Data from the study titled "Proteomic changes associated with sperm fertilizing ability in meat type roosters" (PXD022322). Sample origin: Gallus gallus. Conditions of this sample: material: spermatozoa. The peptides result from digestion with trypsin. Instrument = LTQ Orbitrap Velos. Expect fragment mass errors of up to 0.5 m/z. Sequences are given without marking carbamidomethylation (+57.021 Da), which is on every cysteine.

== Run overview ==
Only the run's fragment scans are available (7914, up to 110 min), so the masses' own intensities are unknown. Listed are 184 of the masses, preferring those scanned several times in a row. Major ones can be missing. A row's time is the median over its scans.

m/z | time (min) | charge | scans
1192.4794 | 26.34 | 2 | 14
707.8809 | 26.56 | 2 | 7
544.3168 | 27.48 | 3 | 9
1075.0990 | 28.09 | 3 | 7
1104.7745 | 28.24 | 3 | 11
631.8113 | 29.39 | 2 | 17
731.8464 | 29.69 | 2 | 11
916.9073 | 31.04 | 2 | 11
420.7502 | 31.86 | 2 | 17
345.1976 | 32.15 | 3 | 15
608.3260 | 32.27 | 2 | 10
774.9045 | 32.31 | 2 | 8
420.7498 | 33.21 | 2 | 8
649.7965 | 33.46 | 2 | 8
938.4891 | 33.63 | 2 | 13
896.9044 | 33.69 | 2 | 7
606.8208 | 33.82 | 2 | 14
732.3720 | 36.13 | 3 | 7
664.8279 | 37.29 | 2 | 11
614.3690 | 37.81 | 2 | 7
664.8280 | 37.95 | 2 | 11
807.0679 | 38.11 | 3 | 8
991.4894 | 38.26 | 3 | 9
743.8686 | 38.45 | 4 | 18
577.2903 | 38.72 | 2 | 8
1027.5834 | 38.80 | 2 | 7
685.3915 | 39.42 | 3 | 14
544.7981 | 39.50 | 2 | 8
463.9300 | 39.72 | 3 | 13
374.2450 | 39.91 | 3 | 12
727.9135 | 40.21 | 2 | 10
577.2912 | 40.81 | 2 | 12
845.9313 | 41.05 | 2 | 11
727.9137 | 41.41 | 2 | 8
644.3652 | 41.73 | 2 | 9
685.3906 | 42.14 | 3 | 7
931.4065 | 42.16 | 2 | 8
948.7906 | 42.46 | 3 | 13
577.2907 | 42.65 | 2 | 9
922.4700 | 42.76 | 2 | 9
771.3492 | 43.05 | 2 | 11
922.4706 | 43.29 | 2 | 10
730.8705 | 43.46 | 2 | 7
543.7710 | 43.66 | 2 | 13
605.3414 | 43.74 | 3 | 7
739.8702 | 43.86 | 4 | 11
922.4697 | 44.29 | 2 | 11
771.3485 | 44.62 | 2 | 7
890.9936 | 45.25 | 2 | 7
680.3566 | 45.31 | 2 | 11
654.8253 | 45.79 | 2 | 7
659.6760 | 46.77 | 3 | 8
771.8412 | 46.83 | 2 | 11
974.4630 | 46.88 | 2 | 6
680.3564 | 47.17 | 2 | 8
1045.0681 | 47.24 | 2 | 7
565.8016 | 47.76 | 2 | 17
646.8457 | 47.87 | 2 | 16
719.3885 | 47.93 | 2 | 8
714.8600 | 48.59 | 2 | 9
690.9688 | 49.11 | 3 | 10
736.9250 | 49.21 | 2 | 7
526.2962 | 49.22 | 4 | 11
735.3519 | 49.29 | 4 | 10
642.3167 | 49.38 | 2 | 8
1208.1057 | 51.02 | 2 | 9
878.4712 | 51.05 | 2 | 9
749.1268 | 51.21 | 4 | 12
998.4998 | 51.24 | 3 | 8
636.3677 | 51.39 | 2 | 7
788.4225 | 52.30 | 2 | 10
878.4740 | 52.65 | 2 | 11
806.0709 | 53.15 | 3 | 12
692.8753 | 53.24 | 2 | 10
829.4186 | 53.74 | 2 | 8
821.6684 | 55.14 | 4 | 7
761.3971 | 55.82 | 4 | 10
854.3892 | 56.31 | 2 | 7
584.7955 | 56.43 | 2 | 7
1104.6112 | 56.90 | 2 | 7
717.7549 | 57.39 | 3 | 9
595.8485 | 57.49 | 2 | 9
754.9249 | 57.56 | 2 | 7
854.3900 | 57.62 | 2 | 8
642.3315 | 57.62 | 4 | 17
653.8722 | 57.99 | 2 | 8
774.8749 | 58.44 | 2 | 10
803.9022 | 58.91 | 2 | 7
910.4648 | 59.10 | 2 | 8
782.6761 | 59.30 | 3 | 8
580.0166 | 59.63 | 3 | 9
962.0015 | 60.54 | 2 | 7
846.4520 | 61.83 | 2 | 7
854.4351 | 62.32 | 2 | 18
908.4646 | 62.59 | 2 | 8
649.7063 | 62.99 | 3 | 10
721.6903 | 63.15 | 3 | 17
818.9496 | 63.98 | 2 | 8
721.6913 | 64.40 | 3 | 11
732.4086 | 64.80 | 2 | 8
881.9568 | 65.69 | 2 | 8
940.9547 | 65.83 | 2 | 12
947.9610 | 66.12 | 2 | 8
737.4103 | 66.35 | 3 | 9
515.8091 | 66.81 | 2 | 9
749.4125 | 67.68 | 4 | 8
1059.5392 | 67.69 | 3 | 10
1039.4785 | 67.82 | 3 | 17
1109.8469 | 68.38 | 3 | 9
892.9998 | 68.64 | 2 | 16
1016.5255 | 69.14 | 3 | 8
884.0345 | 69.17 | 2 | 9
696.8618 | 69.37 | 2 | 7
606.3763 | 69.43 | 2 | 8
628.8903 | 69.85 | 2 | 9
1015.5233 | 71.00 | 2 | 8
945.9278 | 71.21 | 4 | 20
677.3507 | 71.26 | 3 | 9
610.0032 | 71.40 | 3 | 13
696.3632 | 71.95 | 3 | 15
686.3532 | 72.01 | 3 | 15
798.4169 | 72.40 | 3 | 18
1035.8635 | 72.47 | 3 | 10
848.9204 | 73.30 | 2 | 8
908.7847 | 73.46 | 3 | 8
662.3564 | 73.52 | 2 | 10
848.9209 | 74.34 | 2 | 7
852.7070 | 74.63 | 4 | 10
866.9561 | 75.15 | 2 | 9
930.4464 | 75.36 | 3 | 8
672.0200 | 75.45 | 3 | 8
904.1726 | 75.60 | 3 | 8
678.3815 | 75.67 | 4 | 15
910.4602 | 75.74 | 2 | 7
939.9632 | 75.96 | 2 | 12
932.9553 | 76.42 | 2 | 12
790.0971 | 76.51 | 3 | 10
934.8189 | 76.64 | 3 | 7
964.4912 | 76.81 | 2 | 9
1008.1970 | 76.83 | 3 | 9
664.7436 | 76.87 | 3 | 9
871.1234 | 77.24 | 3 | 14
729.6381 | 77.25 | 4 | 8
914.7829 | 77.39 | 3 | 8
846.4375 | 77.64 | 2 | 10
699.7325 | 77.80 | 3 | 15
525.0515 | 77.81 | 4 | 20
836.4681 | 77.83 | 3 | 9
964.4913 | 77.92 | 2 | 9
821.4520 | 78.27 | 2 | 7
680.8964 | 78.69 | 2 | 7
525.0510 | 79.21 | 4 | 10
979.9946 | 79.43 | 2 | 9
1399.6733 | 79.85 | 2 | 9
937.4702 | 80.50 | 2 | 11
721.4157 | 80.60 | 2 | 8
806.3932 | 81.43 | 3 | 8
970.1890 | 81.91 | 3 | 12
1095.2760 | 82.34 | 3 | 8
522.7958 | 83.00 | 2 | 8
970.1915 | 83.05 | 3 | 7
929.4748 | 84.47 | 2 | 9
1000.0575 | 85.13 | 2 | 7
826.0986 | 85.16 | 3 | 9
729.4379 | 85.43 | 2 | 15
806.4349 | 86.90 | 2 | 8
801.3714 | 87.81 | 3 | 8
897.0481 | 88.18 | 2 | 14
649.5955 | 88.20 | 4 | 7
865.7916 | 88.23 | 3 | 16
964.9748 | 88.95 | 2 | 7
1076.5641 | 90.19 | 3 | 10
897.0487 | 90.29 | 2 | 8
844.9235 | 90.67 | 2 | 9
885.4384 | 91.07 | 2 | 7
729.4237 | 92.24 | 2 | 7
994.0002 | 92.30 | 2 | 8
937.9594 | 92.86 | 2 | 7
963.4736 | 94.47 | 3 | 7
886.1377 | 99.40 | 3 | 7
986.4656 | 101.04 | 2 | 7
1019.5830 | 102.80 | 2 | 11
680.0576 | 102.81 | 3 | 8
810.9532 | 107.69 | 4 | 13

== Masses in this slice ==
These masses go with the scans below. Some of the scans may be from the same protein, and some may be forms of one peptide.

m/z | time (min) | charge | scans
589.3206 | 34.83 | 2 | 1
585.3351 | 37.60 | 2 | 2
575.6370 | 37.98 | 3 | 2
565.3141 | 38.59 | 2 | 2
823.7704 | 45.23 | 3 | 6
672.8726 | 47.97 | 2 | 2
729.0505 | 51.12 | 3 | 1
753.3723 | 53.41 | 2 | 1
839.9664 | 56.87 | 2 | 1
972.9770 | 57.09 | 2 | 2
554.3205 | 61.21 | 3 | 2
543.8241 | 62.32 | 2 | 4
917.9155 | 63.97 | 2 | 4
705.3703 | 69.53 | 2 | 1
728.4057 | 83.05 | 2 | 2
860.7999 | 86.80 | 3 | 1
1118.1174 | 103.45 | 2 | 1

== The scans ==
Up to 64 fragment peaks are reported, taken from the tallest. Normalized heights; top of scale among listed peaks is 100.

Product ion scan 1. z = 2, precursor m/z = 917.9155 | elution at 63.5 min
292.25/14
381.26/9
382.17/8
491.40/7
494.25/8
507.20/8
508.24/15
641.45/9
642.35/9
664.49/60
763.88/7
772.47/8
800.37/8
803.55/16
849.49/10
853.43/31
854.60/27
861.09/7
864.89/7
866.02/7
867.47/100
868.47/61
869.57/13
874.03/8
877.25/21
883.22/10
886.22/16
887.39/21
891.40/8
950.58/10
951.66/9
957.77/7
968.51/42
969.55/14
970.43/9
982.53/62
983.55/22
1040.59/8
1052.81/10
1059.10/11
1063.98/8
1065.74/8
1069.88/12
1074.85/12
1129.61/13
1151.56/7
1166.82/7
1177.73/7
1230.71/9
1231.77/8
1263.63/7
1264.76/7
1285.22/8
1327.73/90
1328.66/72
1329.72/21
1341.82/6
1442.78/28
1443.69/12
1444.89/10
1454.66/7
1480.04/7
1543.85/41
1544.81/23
Fragment annotation: 381.26 -> y3 +M(ox)SK, 494.25 -> y4 +I, 641.45 -> y5 +F, 867.47 -> y7 +PE, 982.53 -> y8 +D, 1129.61 -> y9 +F, 1230.71 -> y10 +T, 1327.73 -> y11 +P, 664.49 -> y11++, 1442.78 -> y12 +D, 1543.85 -> y13 +T, 772.47 -> y13++, 292.25 -> b2 +YQ, 508.24 -> b4 +TD, 853.43 -> b7 +PTF, 968.51 -> b8 +D, 1341.82 -> b11 +PEF, 1454.66 -> b12 +I, 849.49 -> y7-H2O, 491.40 -> b4-NH3, 868.47 -> y7 isotope, 969.55 -> b8 isotope, 983.55 -> y8 isotope, 1231.77 -> y10 isotope, 1328.66 -> y11 isotope, 1443.69 -> y12 isotope, 1544.81 -> y13 isotope
Candidates:
1. YQTDPTFDPEFIM(ox)SK 99%

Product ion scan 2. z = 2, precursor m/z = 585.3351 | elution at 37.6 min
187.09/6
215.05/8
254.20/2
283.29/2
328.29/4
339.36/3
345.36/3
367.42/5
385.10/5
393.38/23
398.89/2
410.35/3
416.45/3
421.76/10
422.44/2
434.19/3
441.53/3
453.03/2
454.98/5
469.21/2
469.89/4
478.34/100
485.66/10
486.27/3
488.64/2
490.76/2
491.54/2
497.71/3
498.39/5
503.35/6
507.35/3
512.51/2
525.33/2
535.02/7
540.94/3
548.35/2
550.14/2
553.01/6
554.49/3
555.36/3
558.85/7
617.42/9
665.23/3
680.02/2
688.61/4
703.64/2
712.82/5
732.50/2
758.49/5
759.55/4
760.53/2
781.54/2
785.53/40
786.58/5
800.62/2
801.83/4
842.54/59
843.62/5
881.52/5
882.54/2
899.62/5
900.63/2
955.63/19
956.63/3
Fragment annotation: 345.36 -> y3 +VAR, 416.45 -> y4 +A, 503.35 -> y5 +S, 617.42 -> y6 +N, 785.53 -> y8 +PA, 393.38 -> y8++, 842.54 -> y9 +G, 421.76 -> y9++, 955.63 -> y10 +L, 478.34 -> y10++, 786.58 -> y8 isotope, 843.62 -> y9 isotope, 956.63 -> y10 isotope
Candidates:
1. TLLGPANSAVAR 99%

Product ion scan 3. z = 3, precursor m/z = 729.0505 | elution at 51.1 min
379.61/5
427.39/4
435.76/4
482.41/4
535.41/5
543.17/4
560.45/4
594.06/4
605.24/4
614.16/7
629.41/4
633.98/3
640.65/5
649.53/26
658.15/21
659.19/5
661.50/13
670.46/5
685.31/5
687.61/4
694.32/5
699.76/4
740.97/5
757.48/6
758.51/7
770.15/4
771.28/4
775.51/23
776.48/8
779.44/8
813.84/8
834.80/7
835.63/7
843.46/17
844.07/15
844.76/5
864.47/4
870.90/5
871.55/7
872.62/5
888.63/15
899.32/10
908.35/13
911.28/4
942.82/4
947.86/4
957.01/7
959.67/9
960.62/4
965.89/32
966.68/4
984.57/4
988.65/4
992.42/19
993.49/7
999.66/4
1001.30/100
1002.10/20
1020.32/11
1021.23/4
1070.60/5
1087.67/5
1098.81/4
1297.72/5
Fragment annotation: 560.45 -> y5, 661.50 -> y6 +T, 775.51 -> y7 +N, 888.63 -> y8 +I, 959.67 -> y9 +A, 1087.67 -> y10 +Q, 594.06 -> y11++ +V, 658.15 -> y12++ +K, 908.35 -> y16++, 965.89 -> y17++ +D, 1001.30 -> y18++ +A, 629.41 -> b6, 999.66 -> b9 +ELK, 1098.81 -> b10 +V, 1297.72 -> b12 +QA, 813.84 -> b15++ +INT, 1020.32 -> b19++, 757.48 -> y7-H2O, 899.32 -> y16-H2O++, 482.41 -> b5-H2O, 843.46 -> y15++ or a8, 776.48 -> y7 isotope, 960.62 -> y9 isotope
Candidates:
1. AIADEEELKVQAINTNVAEK 99%

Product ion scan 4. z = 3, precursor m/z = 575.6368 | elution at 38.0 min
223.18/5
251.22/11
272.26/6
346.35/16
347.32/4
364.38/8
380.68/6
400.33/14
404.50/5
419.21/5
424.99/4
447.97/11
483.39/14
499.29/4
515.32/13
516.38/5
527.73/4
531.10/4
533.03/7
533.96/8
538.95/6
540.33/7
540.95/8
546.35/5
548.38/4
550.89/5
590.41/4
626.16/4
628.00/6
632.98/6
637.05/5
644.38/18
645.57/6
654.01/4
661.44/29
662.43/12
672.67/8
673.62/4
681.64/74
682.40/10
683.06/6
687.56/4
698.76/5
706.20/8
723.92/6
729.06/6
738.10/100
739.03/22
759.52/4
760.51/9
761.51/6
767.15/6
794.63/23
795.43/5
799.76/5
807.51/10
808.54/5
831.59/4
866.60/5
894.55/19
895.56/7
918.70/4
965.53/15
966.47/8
Fragment annotation: 272.26 -> y2 +PR, 400.33 -> y3 +K, 515.32 -> y4 +D, 644.38 -> y5 +E, 807.51 -> y6 +Y, 894.55 -> y7 +S, 447.97 -> y7++, 965.53 -> y8 +A, 483.39 -> y8++, 632.98 -> y11++ +EAV, 681.64 -> y12++ +P, 738.10 -> y13++ +I, 794.63 -> y14++ +L, 251.22 -> b2 +HL, 364.38 -> b3 +I, 590.41 -> b5 +PE, 661.44 -> b6 +A, 760.51 -> b7 +V, 831.59 -> b8 +A, 918.70 -> b9 +S, 346.35 -> b3-H2O, 223.18 -> a2, 516.38 -> y4 isotope, 645.57 -> y5 isotope, 662.43 -> b6 isotope, 808.54 -> y6 isotope, 895.56 -> y7 isotope, 966.47 -> y8 isotope
Candidates:
1. HLIPEAVASYEDKPR 99%

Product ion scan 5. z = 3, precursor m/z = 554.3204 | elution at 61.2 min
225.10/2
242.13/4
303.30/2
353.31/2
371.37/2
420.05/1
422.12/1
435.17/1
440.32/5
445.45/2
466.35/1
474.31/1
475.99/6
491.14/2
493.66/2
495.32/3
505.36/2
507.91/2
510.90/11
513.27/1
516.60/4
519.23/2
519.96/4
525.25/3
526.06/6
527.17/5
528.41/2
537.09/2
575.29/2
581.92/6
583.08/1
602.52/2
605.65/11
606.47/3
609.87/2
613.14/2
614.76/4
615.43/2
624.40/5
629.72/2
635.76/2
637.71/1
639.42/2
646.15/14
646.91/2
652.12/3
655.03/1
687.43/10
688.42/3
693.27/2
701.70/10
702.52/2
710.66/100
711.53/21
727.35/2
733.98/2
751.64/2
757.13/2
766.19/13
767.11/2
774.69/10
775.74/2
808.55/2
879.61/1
Fragment annotation: 624.40 -> y5, 808.55 -> y7 +AL, 475.99 -> y9++ +AA, 581.92 -> y11++ +LV, 646.15 -> y12++ +Q, 710.66 -> y13++ +E, 774.69 -> y14++ +Q, 242.13 -> b2 +LQ, 701.70 -> y13-H2O++, 766.19 -> y14-NH3++
Candidates:
1. LQEQLVAAALALHQR 99%

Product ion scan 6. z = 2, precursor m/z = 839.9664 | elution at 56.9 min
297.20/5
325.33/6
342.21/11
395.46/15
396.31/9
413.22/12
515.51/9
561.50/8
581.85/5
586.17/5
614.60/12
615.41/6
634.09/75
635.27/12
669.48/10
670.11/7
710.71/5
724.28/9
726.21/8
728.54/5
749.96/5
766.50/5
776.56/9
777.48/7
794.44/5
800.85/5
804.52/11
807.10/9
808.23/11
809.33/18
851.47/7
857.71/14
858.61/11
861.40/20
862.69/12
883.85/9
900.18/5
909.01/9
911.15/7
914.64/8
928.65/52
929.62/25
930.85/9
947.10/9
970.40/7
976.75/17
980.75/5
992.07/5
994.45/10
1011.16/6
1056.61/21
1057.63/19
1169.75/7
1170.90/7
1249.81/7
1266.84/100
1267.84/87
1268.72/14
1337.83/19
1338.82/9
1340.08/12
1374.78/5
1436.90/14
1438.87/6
Fragment annotation: 515.51 -> y4, 614.60 -> y5 +V, 928.65 -> y8 +ANE, 1056.61 -> y9 +Q, 1169.75 -> y10 +L, 1266.84 -> y11 +P, 634.09 -> y11++, 1337.83 -> y12 +A, 669.48 -> y12++, 1436.90 -> y13 +V, 342.21 -> b3 +QNV, 413.22 -> b4 +A, 1249.81 -> y11-NH3, 325.33 -> b3-NH3, 804.52 -> b8-H2O, 1374.78 -> b13-NH3, 794.44 -> a8, 929.62 -> y8 isotope, 1267.84 -> y11 isotope, 1338.82 -> y12 isotope
Candidates:
1. QNVAPLQANEVNIIR 99%

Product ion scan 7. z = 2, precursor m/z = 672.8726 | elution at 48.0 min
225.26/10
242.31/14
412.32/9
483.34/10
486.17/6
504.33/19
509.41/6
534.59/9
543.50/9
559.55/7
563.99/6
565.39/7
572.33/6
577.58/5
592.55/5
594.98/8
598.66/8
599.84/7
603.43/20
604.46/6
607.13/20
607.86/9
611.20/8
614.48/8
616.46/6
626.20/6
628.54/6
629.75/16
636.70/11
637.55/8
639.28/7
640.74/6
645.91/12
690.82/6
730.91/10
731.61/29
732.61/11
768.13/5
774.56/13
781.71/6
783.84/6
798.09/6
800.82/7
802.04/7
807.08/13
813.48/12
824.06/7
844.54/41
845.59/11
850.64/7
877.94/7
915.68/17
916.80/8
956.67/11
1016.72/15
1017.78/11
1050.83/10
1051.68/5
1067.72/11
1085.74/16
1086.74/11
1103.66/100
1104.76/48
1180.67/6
Fragment annotation: 504.33 -> y4, 603.43 -> y5 +V, 731.61 -> y6 +Q, 844.54 -> y7 +L, 915.68 -> y8 +A, 1016.72 -> y9 +T, 1103.66 -> y10 +S, 616.46 -> y11++ +Q, 242.31 -> b2 +LQ, 614.48 -> b6, 956.67 -> b9 +QVD, 1085.74 -> b10 +E, 225.26 -> b2-NH3, 412.32 -> b4-H2O, 483.34 -> b5-H2O, 1067.72 -> b10-H2O, 1180.67 -> b11-H2O, 604.46 -> y5 isotope, 732.61 -> y6 isotope, 845.59 -> y7 isotope, 916.80 -> y8 isotope, 1017.78 -> y9 isotope, 1104.76 -> y10 isotope
Candidates:
1. LQSTALQVDELK 99%

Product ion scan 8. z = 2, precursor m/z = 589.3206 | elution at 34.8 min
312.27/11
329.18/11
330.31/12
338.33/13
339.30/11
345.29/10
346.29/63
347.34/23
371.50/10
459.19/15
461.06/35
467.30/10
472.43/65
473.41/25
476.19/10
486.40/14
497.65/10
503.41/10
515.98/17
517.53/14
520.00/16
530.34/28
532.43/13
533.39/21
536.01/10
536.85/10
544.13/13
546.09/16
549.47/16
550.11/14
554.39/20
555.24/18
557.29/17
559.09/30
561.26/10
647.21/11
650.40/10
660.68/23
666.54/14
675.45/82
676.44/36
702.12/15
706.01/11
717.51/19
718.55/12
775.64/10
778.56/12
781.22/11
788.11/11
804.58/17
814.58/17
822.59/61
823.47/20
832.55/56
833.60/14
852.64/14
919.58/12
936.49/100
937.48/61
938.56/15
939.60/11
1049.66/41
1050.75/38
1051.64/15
Fragment annotation: 346.29 -> y3 +NGR, 675.45 -> y6 +TID, 822.59 -> y7 +F, 936.49 -> y8 +N, 1049.66 -> y9 +L, 503.41 -> b4, 717.51 -> b6 +TI, 832.55 -> b7 +D, 338.33 -> b3-H2O, 486.40 -> b4-NH3, 814.58 -> b7-H2O, 676.44 -> y6 isotope, 823.47 -> y7 isotope, 833.60 -> b7 isotope, 937.48 -> y8 isotope
Candidates:
1. KLNFTIDNGR 99%

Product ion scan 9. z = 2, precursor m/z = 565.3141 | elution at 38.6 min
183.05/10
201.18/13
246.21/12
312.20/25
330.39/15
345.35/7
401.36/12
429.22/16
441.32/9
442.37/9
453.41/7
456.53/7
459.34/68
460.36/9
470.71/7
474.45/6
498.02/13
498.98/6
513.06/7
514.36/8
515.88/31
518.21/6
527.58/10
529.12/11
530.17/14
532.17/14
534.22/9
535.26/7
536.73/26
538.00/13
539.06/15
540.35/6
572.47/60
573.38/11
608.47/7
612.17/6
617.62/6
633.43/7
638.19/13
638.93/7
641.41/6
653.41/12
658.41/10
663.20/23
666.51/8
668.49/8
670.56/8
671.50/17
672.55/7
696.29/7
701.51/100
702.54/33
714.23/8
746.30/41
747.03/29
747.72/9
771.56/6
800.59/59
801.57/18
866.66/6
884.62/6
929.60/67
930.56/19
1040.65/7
Fragment annotation: 246.21 -> y2 +AR, 345.35 -> y3 +V, 459.34 -> y4 +N, 572.47 -> y5 +I, 701.51 -> y6 +E, 800.59 -> y7 +V, 929.60 -> y8 +E, 515.88 -> y9++ +T, 201.18 -> b2 +VT, 330.39 -> b3 +E, 429.22 -> b4 +V, 671.50 -> b6 +EI, 884.62 -> b8 +NV, 441.32 -> y4-H2O, 442.37 -> y4-NH3, 312.20 -> b3-H2O, 540.35 -> b5-H2O, 653.41 -> b6-H2O, 866.66 -> b8-H2O, 401.36 -> a4, 460.36 -> y4 isotope, 573.38 -> y5 isotope, 672.55 -> b6 isotope, 702.54 -> y6 isotope, 801.57 -> y7 isotope, 930.56 -> y8 isotope
Candidates:
1. VTEVEINVAR 99%

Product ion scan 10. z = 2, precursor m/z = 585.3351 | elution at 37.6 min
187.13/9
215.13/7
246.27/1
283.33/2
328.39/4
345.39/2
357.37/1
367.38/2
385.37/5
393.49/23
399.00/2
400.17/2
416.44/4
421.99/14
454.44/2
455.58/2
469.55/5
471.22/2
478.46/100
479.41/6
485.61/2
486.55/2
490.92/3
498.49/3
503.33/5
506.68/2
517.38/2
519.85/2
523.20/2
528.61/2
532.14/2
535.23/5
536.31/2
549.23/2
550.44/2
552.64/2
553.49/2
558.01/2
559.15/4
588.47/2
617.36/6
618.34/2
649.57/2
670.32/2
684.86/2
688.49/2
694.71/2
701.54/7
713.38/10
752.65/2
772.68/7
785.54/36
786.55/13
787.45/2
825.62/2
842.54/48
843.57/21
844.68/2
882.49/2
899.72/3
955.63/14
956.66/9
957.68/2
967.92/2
The same precursor as scan 2 and at about the same time. The peaks in common include that scan's y5, y6, y8, y8++, y9, y9++, y10 and y10++.
Fragment annotation: 345.39 -> y3 +VAR, 416.44 -> y4 +A, 503.33 -> y5 +S, 617.36 -> y6 +N, 688.49 -> y7 +A, 785.54 -> y8 +P, 393.49 -> y8++, 842.54 -> y9 +G, 421.99 -> y9++, 955.63 -> y10 +L, 478.46 -> y10++, 215.13 -> b2 +TL, 385.37 -> b4 +LG, 553.49 -> b6 +PA, 670.32 -> y7-H2O, 367.38 -> b4-H2O, 187.13 -> a2, 618.34 -> y6 isotope, 786.55 -> y8 isotope, 843.57 -> y9 isotope, 956.66 -> y10 isotope
Candidates:
1. TLLGPANSAVAR 99%

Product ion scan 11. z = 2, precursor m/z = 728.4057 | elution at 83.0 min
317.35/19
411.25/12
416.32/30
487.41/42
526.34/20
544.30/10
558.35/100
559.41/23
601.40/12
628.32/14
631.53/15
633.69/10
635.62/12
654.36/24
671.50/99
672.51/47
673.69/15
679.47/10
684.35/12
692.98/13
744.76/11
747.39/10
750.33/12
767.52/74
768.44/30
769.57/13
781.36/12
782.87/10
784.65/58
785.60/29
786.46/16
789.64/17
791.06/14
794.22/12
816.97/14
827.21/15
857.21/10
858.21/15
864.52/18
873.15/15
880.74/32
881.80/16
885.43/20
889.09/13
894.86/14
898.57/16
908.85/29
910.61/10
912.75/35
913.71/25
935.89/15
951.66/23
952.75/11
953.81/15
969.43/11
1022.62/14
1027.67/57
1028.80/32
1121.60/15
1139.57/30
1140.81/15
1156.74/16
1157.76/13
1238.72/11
Fragment annotation: 317.35 -> y3 +VAK, 416.32 -> y4 +V, 487.41 -> y5 +A, 558.35 -> y6 +A, 671.50 -> y7 +L, 784.65 -> y8 +L, 912.75 -> y9 +Q, 1027.67 -> y10 +D, 1156.74 -> y11 +E, 635.62 -> y12++ +L, 544.30 -> b5, 898.57 -> b8 +QLL, 969.43 -> b9 +A, 1139.57 -> b11 +AV, 1238.72 -> b12 +V, 411.25 -> b4-H2O, 526.34 -> b5-H2O, 654.36 -> b6-H2O, 1022.62 -> b10-H2O, 1121.60 -> b11-H2O, 767.52 -> b7-H2O or y8-NH3, 559.41 -> y6 isotope, 913.71 -> y9 isotope, 1028.80 -> y10 isotope, 1157.76 -> y11 isotope
Candidates:
1. EGLEDQLLAAVVAK 99%

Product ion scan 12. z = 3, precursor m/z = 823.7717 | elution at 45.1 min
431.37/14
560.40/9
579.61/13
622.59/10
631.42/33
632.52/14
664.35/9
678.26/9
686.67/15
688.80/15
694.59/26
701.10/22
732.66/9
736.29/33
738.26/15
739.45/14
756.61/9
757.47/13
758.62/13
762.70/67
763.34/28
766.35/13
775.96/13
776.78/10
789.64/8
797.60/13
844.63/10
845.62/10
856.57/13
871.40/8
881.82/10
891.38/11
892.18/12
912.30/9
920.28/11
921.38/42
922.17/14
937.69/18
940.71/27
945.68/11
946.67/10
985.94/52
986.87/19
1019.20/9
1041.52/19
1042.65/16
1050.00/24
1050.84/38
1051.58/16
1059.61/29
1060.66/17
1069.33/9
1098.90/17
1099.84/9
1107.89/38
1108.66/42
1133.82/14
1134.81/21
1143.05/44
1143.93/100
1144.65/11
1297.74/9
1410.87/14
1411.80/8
Against scan 3, this peptide measures about 284.16 Da heavier. Shared peaks include that scan's b12. Shifted by that mass, divided by the ion's charge: that scan's y5 to 844.63 (y7 here), y6 to 945.68 (y8 here), y7 to 1059.61 (y9 here), y11++ to 736.29 (y13++ here), y16++ to 1050.00 (y18++ here).
Fragment annotation: 431.37 -> y3 +KQR, 560.40 -> y4 +E, 631.42 -> y5 +A, 844.63 -> y7 +NV, 945.68 -> y8 +T, 1059.61 -> y9 +N, 622.59 -> y11++ +AI, 686.67 -> y12++ +Q, 736.29 -> y13++ +V, 856.57 -> y15++ +LK, 921.38 -> y16++ +E, 985.94 -> y17++ +E, 1050.00 -> y18++ +E, 1107.89 -> y19++ +D, 1143.05 -> y20++ +A, 871.40 -> b8, 1297.74 -> b12, 1410.87 -> b13 +I, 763.34 -> b14++ +N, 920.28 -> b17++ +TNV, 632.52 -> y5 isotope, 1060.66 -> y9 isotope, 1411.80 -> b13 isotope
Candidates:
1. AIADEEELKVQAINTNVAEKQR 99%

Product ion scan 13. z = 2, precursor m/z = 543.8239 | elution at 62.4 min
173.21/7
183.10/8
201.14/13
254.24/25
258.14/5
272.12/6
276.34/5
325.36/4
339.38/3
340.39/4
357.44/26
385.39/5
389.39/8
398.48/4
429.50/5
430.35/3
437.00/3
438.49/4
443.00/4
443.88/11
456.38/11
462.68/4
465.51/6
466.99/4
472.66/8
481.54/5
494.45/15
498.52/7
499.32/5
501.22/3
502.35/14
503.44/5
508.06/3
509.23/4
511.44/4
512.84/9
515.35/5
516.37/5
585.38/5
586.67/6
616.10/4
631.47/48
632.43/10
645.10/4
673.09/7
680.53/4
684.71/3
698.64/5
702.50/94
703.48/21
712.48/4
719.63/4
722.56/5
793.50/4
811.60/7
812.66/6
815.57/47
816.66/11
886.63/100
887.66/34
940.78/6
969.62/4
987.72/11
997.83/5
Fragment annotation: 276.34 -> y2 +EK, 389.39 -> y3 +L, 502.35 -> y4 +I, 631.47 -> y5 +E, 702.50 -> y6 +A, 815.57 -> y7 +L, 886.63 -> y8 +A, 443.88 -> y8++, 987.72 -> y9 +T, 494.45 -> y9++, 201.14 -> b2 +VT, 385.39 -> b4 +AL, 456.38 -> b5 +A, 585.38 -> b6 +E, 698.64 -> b7 +I, 811.60 -> b8 +L, 258.14 -> y2-H2O, 969.62 -> y9-H2O, 183.10 -> b2-H2O, 254.24 -> b3-H2O, 680.53 -> b7-H2O, 793.50 -> b8-H2O, 173.21 -> a2, 357.44 -> a4, 503.44 -> y4 isotope, 632.43 -> y5 isotope, 703.48 -> y6 isotope, 816.66 -> y7 isotope, 887.66 -> y8 isotope
Candidates:
1. VTALAEILEK 99%

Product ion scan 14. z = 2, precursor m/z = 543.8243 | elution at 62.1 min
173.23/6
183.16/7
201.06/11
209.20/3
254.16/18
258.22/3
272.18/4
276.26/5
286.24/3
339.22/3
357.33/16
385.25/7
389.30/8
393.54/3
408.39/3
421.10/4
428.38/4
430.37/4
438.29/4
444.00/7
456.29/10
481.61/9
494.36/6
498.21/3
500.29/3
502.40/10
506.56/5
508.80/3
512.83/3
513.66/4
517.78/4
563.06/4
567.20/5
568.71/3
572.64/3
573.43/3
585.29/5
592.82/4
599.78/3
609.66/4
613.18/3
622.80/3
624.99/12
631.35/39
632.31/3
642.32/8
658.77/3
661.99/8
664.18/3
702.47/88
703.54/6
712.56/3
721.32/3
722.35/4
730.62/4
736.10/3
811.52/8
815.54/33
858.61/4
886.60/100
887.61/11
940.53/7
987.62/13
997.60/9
Same precursor as scan 13 and at about the same time. Recurring here: scan 13's y3, y4, y5, y6, y7, y8, y9 and y9++.
Fragment annotation: 276.26 -> y2 +EK, 389.30 -> y3 +L, 502.40 -> y4 +I, 631.35 -> y5 +E, 702.47 -> y6 +A, 815.54 -> y7 +L, 886.60 -> y8 +A, 987.62 -> y9 +T, 494.36 -> y9++, 201.06 -> b2 +VT, 272.18 -> b3 +A, 385.25 -> b4 +L, 456.29 -> b5 +A, 585.29 -> b6 +E, 811.52 -> b8 +IL, 940.53 -> b9 +E, 258.22 -> y2-H2O, 183.16 -> b2-H2O, 254.16 -> b3-H2O, 438.29 -> b5-H2O, 173.23 -> a2, 357.33 -> a4, 632.31 -> y5 isotope, 703.54 -> y6 isotope, 887.61 -> y8 isotope
Candidates:
1. VTALAEILEK 99%

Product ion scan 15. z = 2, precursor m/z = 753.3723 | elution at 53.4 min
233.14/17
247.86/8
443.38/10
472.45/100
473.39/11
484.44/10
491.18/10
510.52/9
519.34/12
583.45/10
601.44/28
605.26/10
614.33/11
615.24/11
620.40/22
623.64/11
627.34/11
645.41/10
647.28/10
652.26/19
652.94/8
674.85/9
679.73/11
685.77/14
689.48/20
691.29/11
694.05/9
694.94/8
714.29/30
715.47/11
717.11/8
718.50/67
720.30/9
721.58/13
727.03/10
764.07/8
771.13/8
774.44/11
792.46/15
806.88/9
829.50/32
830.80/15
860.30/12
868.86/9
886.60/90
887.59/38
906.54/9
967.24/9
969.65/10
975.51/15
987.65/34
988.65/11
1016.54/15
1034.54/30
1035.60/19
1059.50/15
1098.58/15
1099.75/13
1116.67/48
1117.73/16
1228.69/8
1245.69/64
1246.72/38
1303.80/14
Fragment annotation: 472.45 -> y4, 601.44 -> y5 +E, 829.50 -> y7 +DI, 886.60 -> y8 +G, 987.65 -> y9 +T, 1116.67 -> y10 +E, 1245.69 -> y11 +E, 623.64 -> y11++, 519.34 -> b4, 620.40 -> b5 +T, 792.46 -> b7 +GD, 1034.54 -> b9 +IE, 583.45 -> y5-H2O, 1228.69 -> y11-NH3, 774.44 -> b7-H2O, 1016.54 -> b9-H2O, 473.39 -> y4 isotope, 887.59 -> y8 isotope, 988.65 -> y9 isotope, 1035.60 -> b9 isotope, 1117.73 -> y10 isotope, 1246.72 -> y11 isotope
Candidates:
1. FLEETGDIEPEVK 99%

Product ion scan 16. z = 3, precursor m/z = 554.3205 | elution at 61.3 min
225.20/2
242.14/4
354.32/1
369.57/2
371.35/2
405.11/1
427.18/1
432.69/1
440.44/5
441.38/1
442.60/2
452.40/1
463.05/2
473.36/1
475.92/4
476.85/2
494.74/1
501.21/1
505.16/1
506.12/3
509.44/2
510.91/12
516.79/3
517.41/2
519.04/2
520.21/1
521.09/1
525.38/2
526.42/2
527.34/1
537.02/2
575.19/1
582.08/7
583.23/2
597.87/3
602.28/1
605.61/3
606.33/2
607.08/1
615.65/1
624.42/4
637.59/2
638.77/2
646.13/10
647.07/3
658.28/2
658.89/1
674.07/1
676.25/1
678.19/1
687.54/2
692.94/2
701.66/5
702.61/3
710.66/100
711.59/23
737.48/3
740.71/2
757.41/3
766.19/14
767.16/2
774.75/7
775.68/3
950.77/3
Same precursor as scan 5 and at about the same time. The peaks in common include scan 5's b2, y5, y9++, y11++, y12++, y13++ and y14++.
Fragment annotation: 624.42 -> y5, 737.48 -> y6 +L, 369.57 -> y6++, 950.77 -> y9 +AAA, 475.92 -> y9++, 525.38 -> y10++ +V, 582.08 -> y11++ +L, 646.13 -> y12++ +Q, 710.66 -> y13++ +E, 774.75 -> y14++ +Q, 242.14 -> b2 +LQ
Candidates:
1. LQEQLVAAALALHQR 99%

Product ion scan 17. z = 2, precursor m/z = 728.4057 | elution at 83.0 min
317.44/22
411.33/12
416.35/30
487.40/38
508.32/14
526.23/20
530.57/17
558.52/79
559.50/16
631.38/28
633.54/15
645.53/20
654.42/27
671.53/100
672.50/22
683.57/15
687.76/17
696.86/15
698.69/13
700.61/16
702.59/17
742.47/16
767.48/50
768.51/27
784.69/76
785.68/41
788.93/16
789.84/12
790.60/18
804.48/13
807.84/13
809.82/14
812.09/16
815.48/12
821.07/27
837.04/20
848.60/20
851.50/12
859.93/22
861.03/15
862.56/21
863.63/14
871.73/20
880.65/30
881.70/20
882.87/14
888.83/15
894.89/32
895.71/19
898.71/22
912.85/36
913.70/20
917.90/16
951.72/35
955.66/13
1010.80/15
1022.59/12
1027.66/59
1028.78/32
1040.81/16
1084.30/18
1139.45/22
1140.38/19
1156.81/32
Same precursor as scan 11 and at about the same time. Shared peaks include scan 11's y4, y5, y6, y7, y8, y9, y10 and y11.
Fragment annotation: 317.44 -> y3 +VAK, 416.35 -> y4 +V, 487.40 -> y5 +A, 558.52 -> y6 +A, 671.53 -> y7 +L, 784.69 -> y8 +L, 912.85 -> y9 +Q, 1027.66 -> y10 +D, 1156.81 -> y11 +E, 898.71 -> b8, 1040.81 -> b10 +AA, 411.33 -> b4-H2O, 526.23 -> b5-H2O, 654.42 -> b6-H2O, 767.48 -> b7-H2O, 880.65 -> b8-H2O, 951.72 -> b9-H2O, 1022.59 -> b10-H2O, 559.50 -> y6 isotope, 785.68 -> y8 isotope, 881.70 -> b8-H2O isotope, 913.70 -> y9 isotope, 1028.78 -> y10 isotope
Candidates:
1. EGLEDQLLAAVVAK 99%

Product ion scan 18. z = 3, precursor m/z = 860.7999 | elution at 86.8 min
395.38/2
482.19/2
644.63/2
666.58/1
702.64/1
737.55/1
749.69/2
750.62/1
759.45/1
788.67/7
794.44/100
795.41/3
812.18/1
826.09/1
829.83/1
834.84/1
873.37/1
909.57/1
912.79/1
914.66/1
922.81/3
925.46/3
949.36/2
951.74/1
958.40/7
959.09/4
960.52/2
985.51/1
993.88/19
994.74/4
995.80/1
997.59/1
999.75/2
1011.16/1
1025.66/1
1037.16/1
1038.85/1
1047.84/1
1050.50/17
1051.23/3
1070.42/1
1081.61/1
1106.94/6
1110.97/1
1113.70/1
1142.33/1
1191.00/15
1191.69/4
Fragment annotation: 644.63 -> y11++, 922.81 -> y16++, 958.40 -> y17++ +A, 993.88 -> y18++ +A, 1050.50 -> y19++ +I, 1106.94 -> y20++ +L, 1191.00 -> y22++ +PA, 794.44 -> y14++ or y22+++
Candidates:
1. AEPALIAAQEALDTLNKNNLTELK 90%

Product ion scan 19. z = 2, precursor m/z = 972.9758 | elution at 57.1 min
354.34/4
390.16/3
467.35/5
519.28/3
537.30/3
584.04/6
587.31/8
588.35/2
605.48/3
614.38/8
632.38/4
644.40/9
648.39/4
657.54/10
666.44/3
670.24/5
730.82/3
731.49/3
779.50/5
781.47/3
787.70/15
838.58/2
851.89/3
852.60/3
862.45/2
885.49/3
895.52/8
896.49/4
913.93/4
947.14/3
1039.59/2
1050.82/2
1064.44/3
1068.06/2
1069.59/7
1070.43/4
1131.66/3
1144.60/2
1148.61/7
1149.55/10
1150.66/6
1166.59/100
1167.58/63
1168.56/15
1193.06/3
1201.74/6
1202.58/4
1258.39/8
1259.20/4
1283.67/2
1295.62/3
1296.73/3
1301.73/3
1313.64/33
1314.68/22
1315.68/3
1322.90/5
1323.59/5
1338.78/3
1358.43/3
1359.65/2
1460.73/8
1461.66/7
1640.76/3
Fragment annotation: 587.31 -> y6, 644.40 -> y7 +G, 781.47 -> y8 +H, 838.58 -> y9 +G, 895.52 -> y10 +G, 1069.59 -> y12 +SS, 1166.59 -> y13 +P, 1313.64 -> y14 +F, 657.54 -> y14++, 1460.73 -> y15 +F, 787.70 -> y16++ +L, 632.38 -> b5, 779.50 -> b6 +F, 1301.73 -> b12, 1640.76 -> b16, 1148.61 -> y13-H2O, 1149.55 -> y13-NH3, 1295.62 -> y14-H2O, 1296.73 -> y14-NH3, 354.34 -> b3-H2O, 467.35 -> b4-H2O, 614.38 -> b5-H2O, 1283.67 -> b12-H2O, 588.35 -> y6 isotope, 896.49 -> y10 isotope, 1070.43 -> y12 isotope, 1150.66 -> y13-NH3 isotope, 1167.58 -> y13 isotope, 1314.68 -> y14 isotope, 1461.66 -> y15 isotope
Candidates:
1. ELELFFPSSGGHGPANSAK 99%

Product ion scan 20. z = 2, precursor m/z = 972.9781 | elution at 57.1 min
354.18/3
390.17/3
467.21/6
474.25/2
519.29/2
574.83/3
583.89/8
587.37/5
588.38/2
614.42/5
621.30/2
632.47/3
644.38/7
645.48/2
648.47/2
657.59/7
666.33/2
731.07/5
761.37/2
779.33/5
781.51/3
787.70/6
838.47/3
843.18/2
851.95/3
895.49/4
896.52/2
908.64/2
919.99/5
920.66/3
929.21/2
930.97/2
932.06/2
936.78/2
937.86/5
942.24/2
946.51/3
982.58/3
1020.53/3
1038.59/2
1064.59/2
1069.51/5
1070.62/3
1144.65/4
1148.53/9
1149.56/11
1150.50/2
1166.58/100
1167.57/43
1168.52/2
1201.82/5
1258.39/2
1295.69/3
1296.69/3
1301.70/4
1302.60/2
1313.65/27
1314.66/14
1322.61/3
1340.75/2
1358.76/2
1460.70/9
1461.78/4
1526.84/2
The same precursor as scan 19 and at about the same time. Recurring here: scan 19's y7, y8, y9, y10, y12, y13, y14 and y15.
Fragment annotation: 587.37 -> y6, 644.38 -> y7 +G, 781.51 -> y8 +H, 838.47 -> y9 +G, 895.49 -> y10 +G, 982.58 -> y11 +S, 1069.51 -> y12 +S, 1166.58 -> y13 +P, 583.89 -> y13++, 1313.65 -> y14 +F, 1460.70 -> y15 +F, 731.07 -> y15++, 851.95 -> y17++ +EL, 908.64 -> y18++ +L, 632.47 -> b5, 779.33 -> b6 +F, 1301.70 -> b12, 1358.76 -> b13 +G, 1526.84 -> b15 +PA, 1148.53 -> y13-H2O, 1149.56 -> y13-NH3, 1295.69 -> y14-H2O, 1296.69 -> y14-NH3, 354.18 -> b3-H2O, 467.21 -> b4-H2O, 614.42 -> b5-H2O, 761.37 -> b6-H2O, 1340.75 -> b13-H2O, 588.38 -> y6 isotope, 645.48 -> y7 isotope, 896.52 -> y10 isotope, 1070.62 -> y12 isotope, 1150.50 -> y13-NH3 isotope, 1167.57 -> y13 isotope, 1302.60 -> b12 isotope, 1314.66 -> y14 isotope, 1461.78 -> y15 isotope
Candidates:
1. ELELFFPSSGGHGPANSAK 99%

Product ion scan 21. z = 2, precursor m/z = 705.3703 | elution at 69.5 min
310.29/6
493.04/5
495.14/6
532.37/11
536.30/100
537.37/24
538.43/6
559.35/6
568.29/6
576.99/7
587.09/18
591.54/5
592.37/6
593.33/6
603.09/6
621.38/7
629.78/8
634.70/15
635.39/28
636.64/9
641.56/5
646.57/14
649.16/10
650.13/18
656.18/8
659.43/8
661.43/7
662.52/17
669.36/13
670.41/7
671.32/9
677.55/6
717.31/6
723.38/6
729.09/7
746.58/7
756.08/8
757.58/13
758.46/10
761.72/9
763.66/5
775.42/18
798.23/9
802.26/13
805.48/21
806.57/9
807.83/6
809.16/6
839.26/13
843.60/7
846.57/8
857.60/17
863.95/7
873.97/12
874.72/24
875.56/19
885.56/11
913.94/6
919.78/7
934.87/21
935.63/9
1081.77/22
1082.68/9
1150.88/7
Fragment annotation: 310.29 -> y2 +YK, 536.30 -> y4 +PE, 635.39 -> y5 +V, 805.48 -> y7 +VA, 775.42 -> b8, 537.37 -> y4 isotope, 806.57 -> y7 isotope
Candidates:
1. SAGLFEVAVPEYK 99%

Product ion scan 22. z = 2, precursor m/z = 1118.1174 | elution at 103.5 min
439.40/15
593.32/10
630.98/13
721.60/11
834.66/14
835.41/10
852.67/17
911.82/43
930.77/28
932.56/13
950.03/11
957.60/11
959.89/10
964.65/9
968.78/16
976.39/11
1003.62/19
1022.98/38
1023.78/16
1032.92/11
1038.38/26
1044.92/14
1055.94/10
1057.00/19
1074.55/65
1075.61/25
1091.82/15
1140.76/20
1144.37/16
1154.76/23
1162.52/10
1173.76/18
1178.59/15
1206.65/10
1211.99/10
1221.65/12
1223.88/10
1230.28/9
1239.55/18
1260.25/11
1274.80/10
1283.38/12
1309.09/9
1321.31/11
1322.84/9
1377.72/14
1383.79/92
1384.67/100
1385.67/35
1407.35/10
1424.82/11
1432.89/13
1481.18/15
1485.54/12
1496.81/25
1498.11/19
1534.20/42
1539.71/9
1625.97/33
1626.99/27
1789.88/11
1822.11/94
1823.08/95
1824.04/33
Fragment annotation: 1003.62 -> y9, 1074.55 -> y10 +A, 1173.76 -> y11 +V, 1383.79 -> y13 +PL, 1496.81 -> y14 +L, 1625.97 -> y15 +E, 1822.11 -> y17 +PV, 911.82 -> y17++, 852.67 -> b8, 1432.89 -> b14, 593.32 -> b6-NH3, 721.60 -> b7-H2O, 834.66 -> b8-H2O, 835.41 -> b8-NH3, 932.56 -> y8 or b9-NH3, 1075.61 -> y10 isotope, 1384.67 -> y13 isotope, 1626.99 -> y15 isotope, 1823.08 -> y17 isotope
Candidates:
1. QTALPVELPLVAAELEAIDSR 99%

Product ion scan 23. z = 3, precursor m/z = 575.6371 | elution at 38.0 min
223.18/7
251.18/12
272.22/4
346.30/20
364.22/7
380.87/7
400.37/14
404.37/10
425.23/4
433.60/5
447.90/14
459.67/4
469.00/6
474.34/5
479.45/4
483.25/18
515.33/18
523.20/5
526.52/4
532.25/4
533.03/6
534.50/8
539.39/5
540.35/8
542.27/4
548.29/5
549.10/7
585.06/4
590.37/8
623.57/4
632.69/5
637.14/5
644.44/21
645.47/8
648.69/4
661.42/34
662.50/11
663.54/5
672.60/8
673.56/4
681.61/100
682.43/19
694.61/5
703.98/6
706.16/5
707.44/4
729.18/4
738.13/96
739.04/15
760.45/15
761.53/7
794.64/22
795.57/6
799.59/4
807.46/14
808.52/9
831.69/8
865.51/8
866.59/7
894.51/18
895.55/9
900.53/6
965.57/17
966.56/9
Same precursor as scan 4 and at about the same time. Recurring here: that scan's y6, y7, y7++, y8, y8++, y12++, y13++ and y14++.
Fragment annotation: 272.22 -> y2 +PR, 400.37 -> y3 +K, 515.33 -> y4 +D, 644.44 -> y5 +E, 807.46 -> y6 +Y, 404.37 -> y6++, 894.51 -> y7 +S, 447.90 -> y7++, 965.57 -> y8 +A, 483.25 -> y8++, 681.61 -> y12++, 738.13 -> y13++ +I, 794.64 -> y14++ +L, 251.18 -> b2 +HL, 364.22 -> b3 +I, 590.37 -> b5 +PE, 661.42 -> b6 +A, 760.45 -> b7 +V, 380.87 -> b7++, 346.30 -> b3-H2O, 900.53 -> b9-H2O, 223.18 -> a2, 645.47 -> y5 isotope, 662.50 -> b6 isotope, 761.53 -> b7 isotope, 808.52 -> y6 isotope, 895.55 -> y7 isotope, 966.56 -> y8 isotope
Candidates:
1. HLIPEAVASYEDKPR 99%

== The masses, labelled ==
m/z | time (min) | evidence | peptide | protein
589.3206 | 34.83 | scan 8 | KLNFTIDNGR | DNAH17
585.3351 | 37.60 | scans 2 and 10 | TLLGPANSAVAR | NME7
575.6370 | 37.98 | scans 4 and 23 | HLIPEAVASYEDKPR | DNAH17
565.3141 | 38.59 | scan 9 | VTEVEINVAR | DNAH17
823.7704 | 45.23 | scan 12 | AIADEEELKVQAINTNVAEKQR | DNAH17
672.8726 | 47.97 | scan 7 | LQSTALQVDELK | DNAH17
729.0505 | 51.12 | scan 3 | AIADEEELKVQAINTNVAEK | DNAH17
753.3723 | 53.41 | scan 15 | FLEETGDIEPEVK | DNAH17
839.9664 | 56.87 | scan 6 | QNVAPLQANEVNIIR | DNAH17
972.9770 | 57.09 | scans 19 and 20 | ELELFFPSSGGHGPANSAK | NME7
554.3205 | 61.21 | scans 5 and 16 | LQEQLVAAALALHQR | DNAH17
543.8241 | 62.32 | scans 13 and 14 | VTALAEILEK | DNAH17
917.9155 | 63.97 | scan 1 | YQTDPTFDPEFIM(ox)SK | DNAH17
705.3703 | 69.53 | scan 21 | SAGLFEVAVPEYK | DNAH17
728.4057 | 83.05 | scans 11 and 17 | EGLEDQLLAAVVAK | DNAH17
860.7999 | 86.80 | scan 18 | AEPALIAAQEALDTLNKNNLTELK | DNAH17
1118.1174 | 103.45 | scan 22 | QTALPVELPLVAAELEAIDSR | DNAH17

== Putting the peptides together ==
- Scans 1, 3, 4, 5, 6, 7, 8, 9, 11, 12, 13, 14, 15, 16, 17, 18, 21, 22 and 23: 15 peptides of Dynein axonemal heavy chain 17 (DNAH17, A0A8V1ALF6). These scans cover residues 249-258, 726-746, 1177-1191, 1245-1257, 1660-1674, 2614-2628, 2962-2974, 3042-3053, 3089-3110, 3119-3142, 3210-3224, 3546-3559, 3629-3638 and 3885-3894 of its 4452 residues.
- Scans 2, 10, 19 and 20: 2 peptides of Nucleoside diphosphate kinase homolog 7 (NME7, A0A8V0XQQ4). These scans cover residues 174-185 and 217-235 of its 449 residues.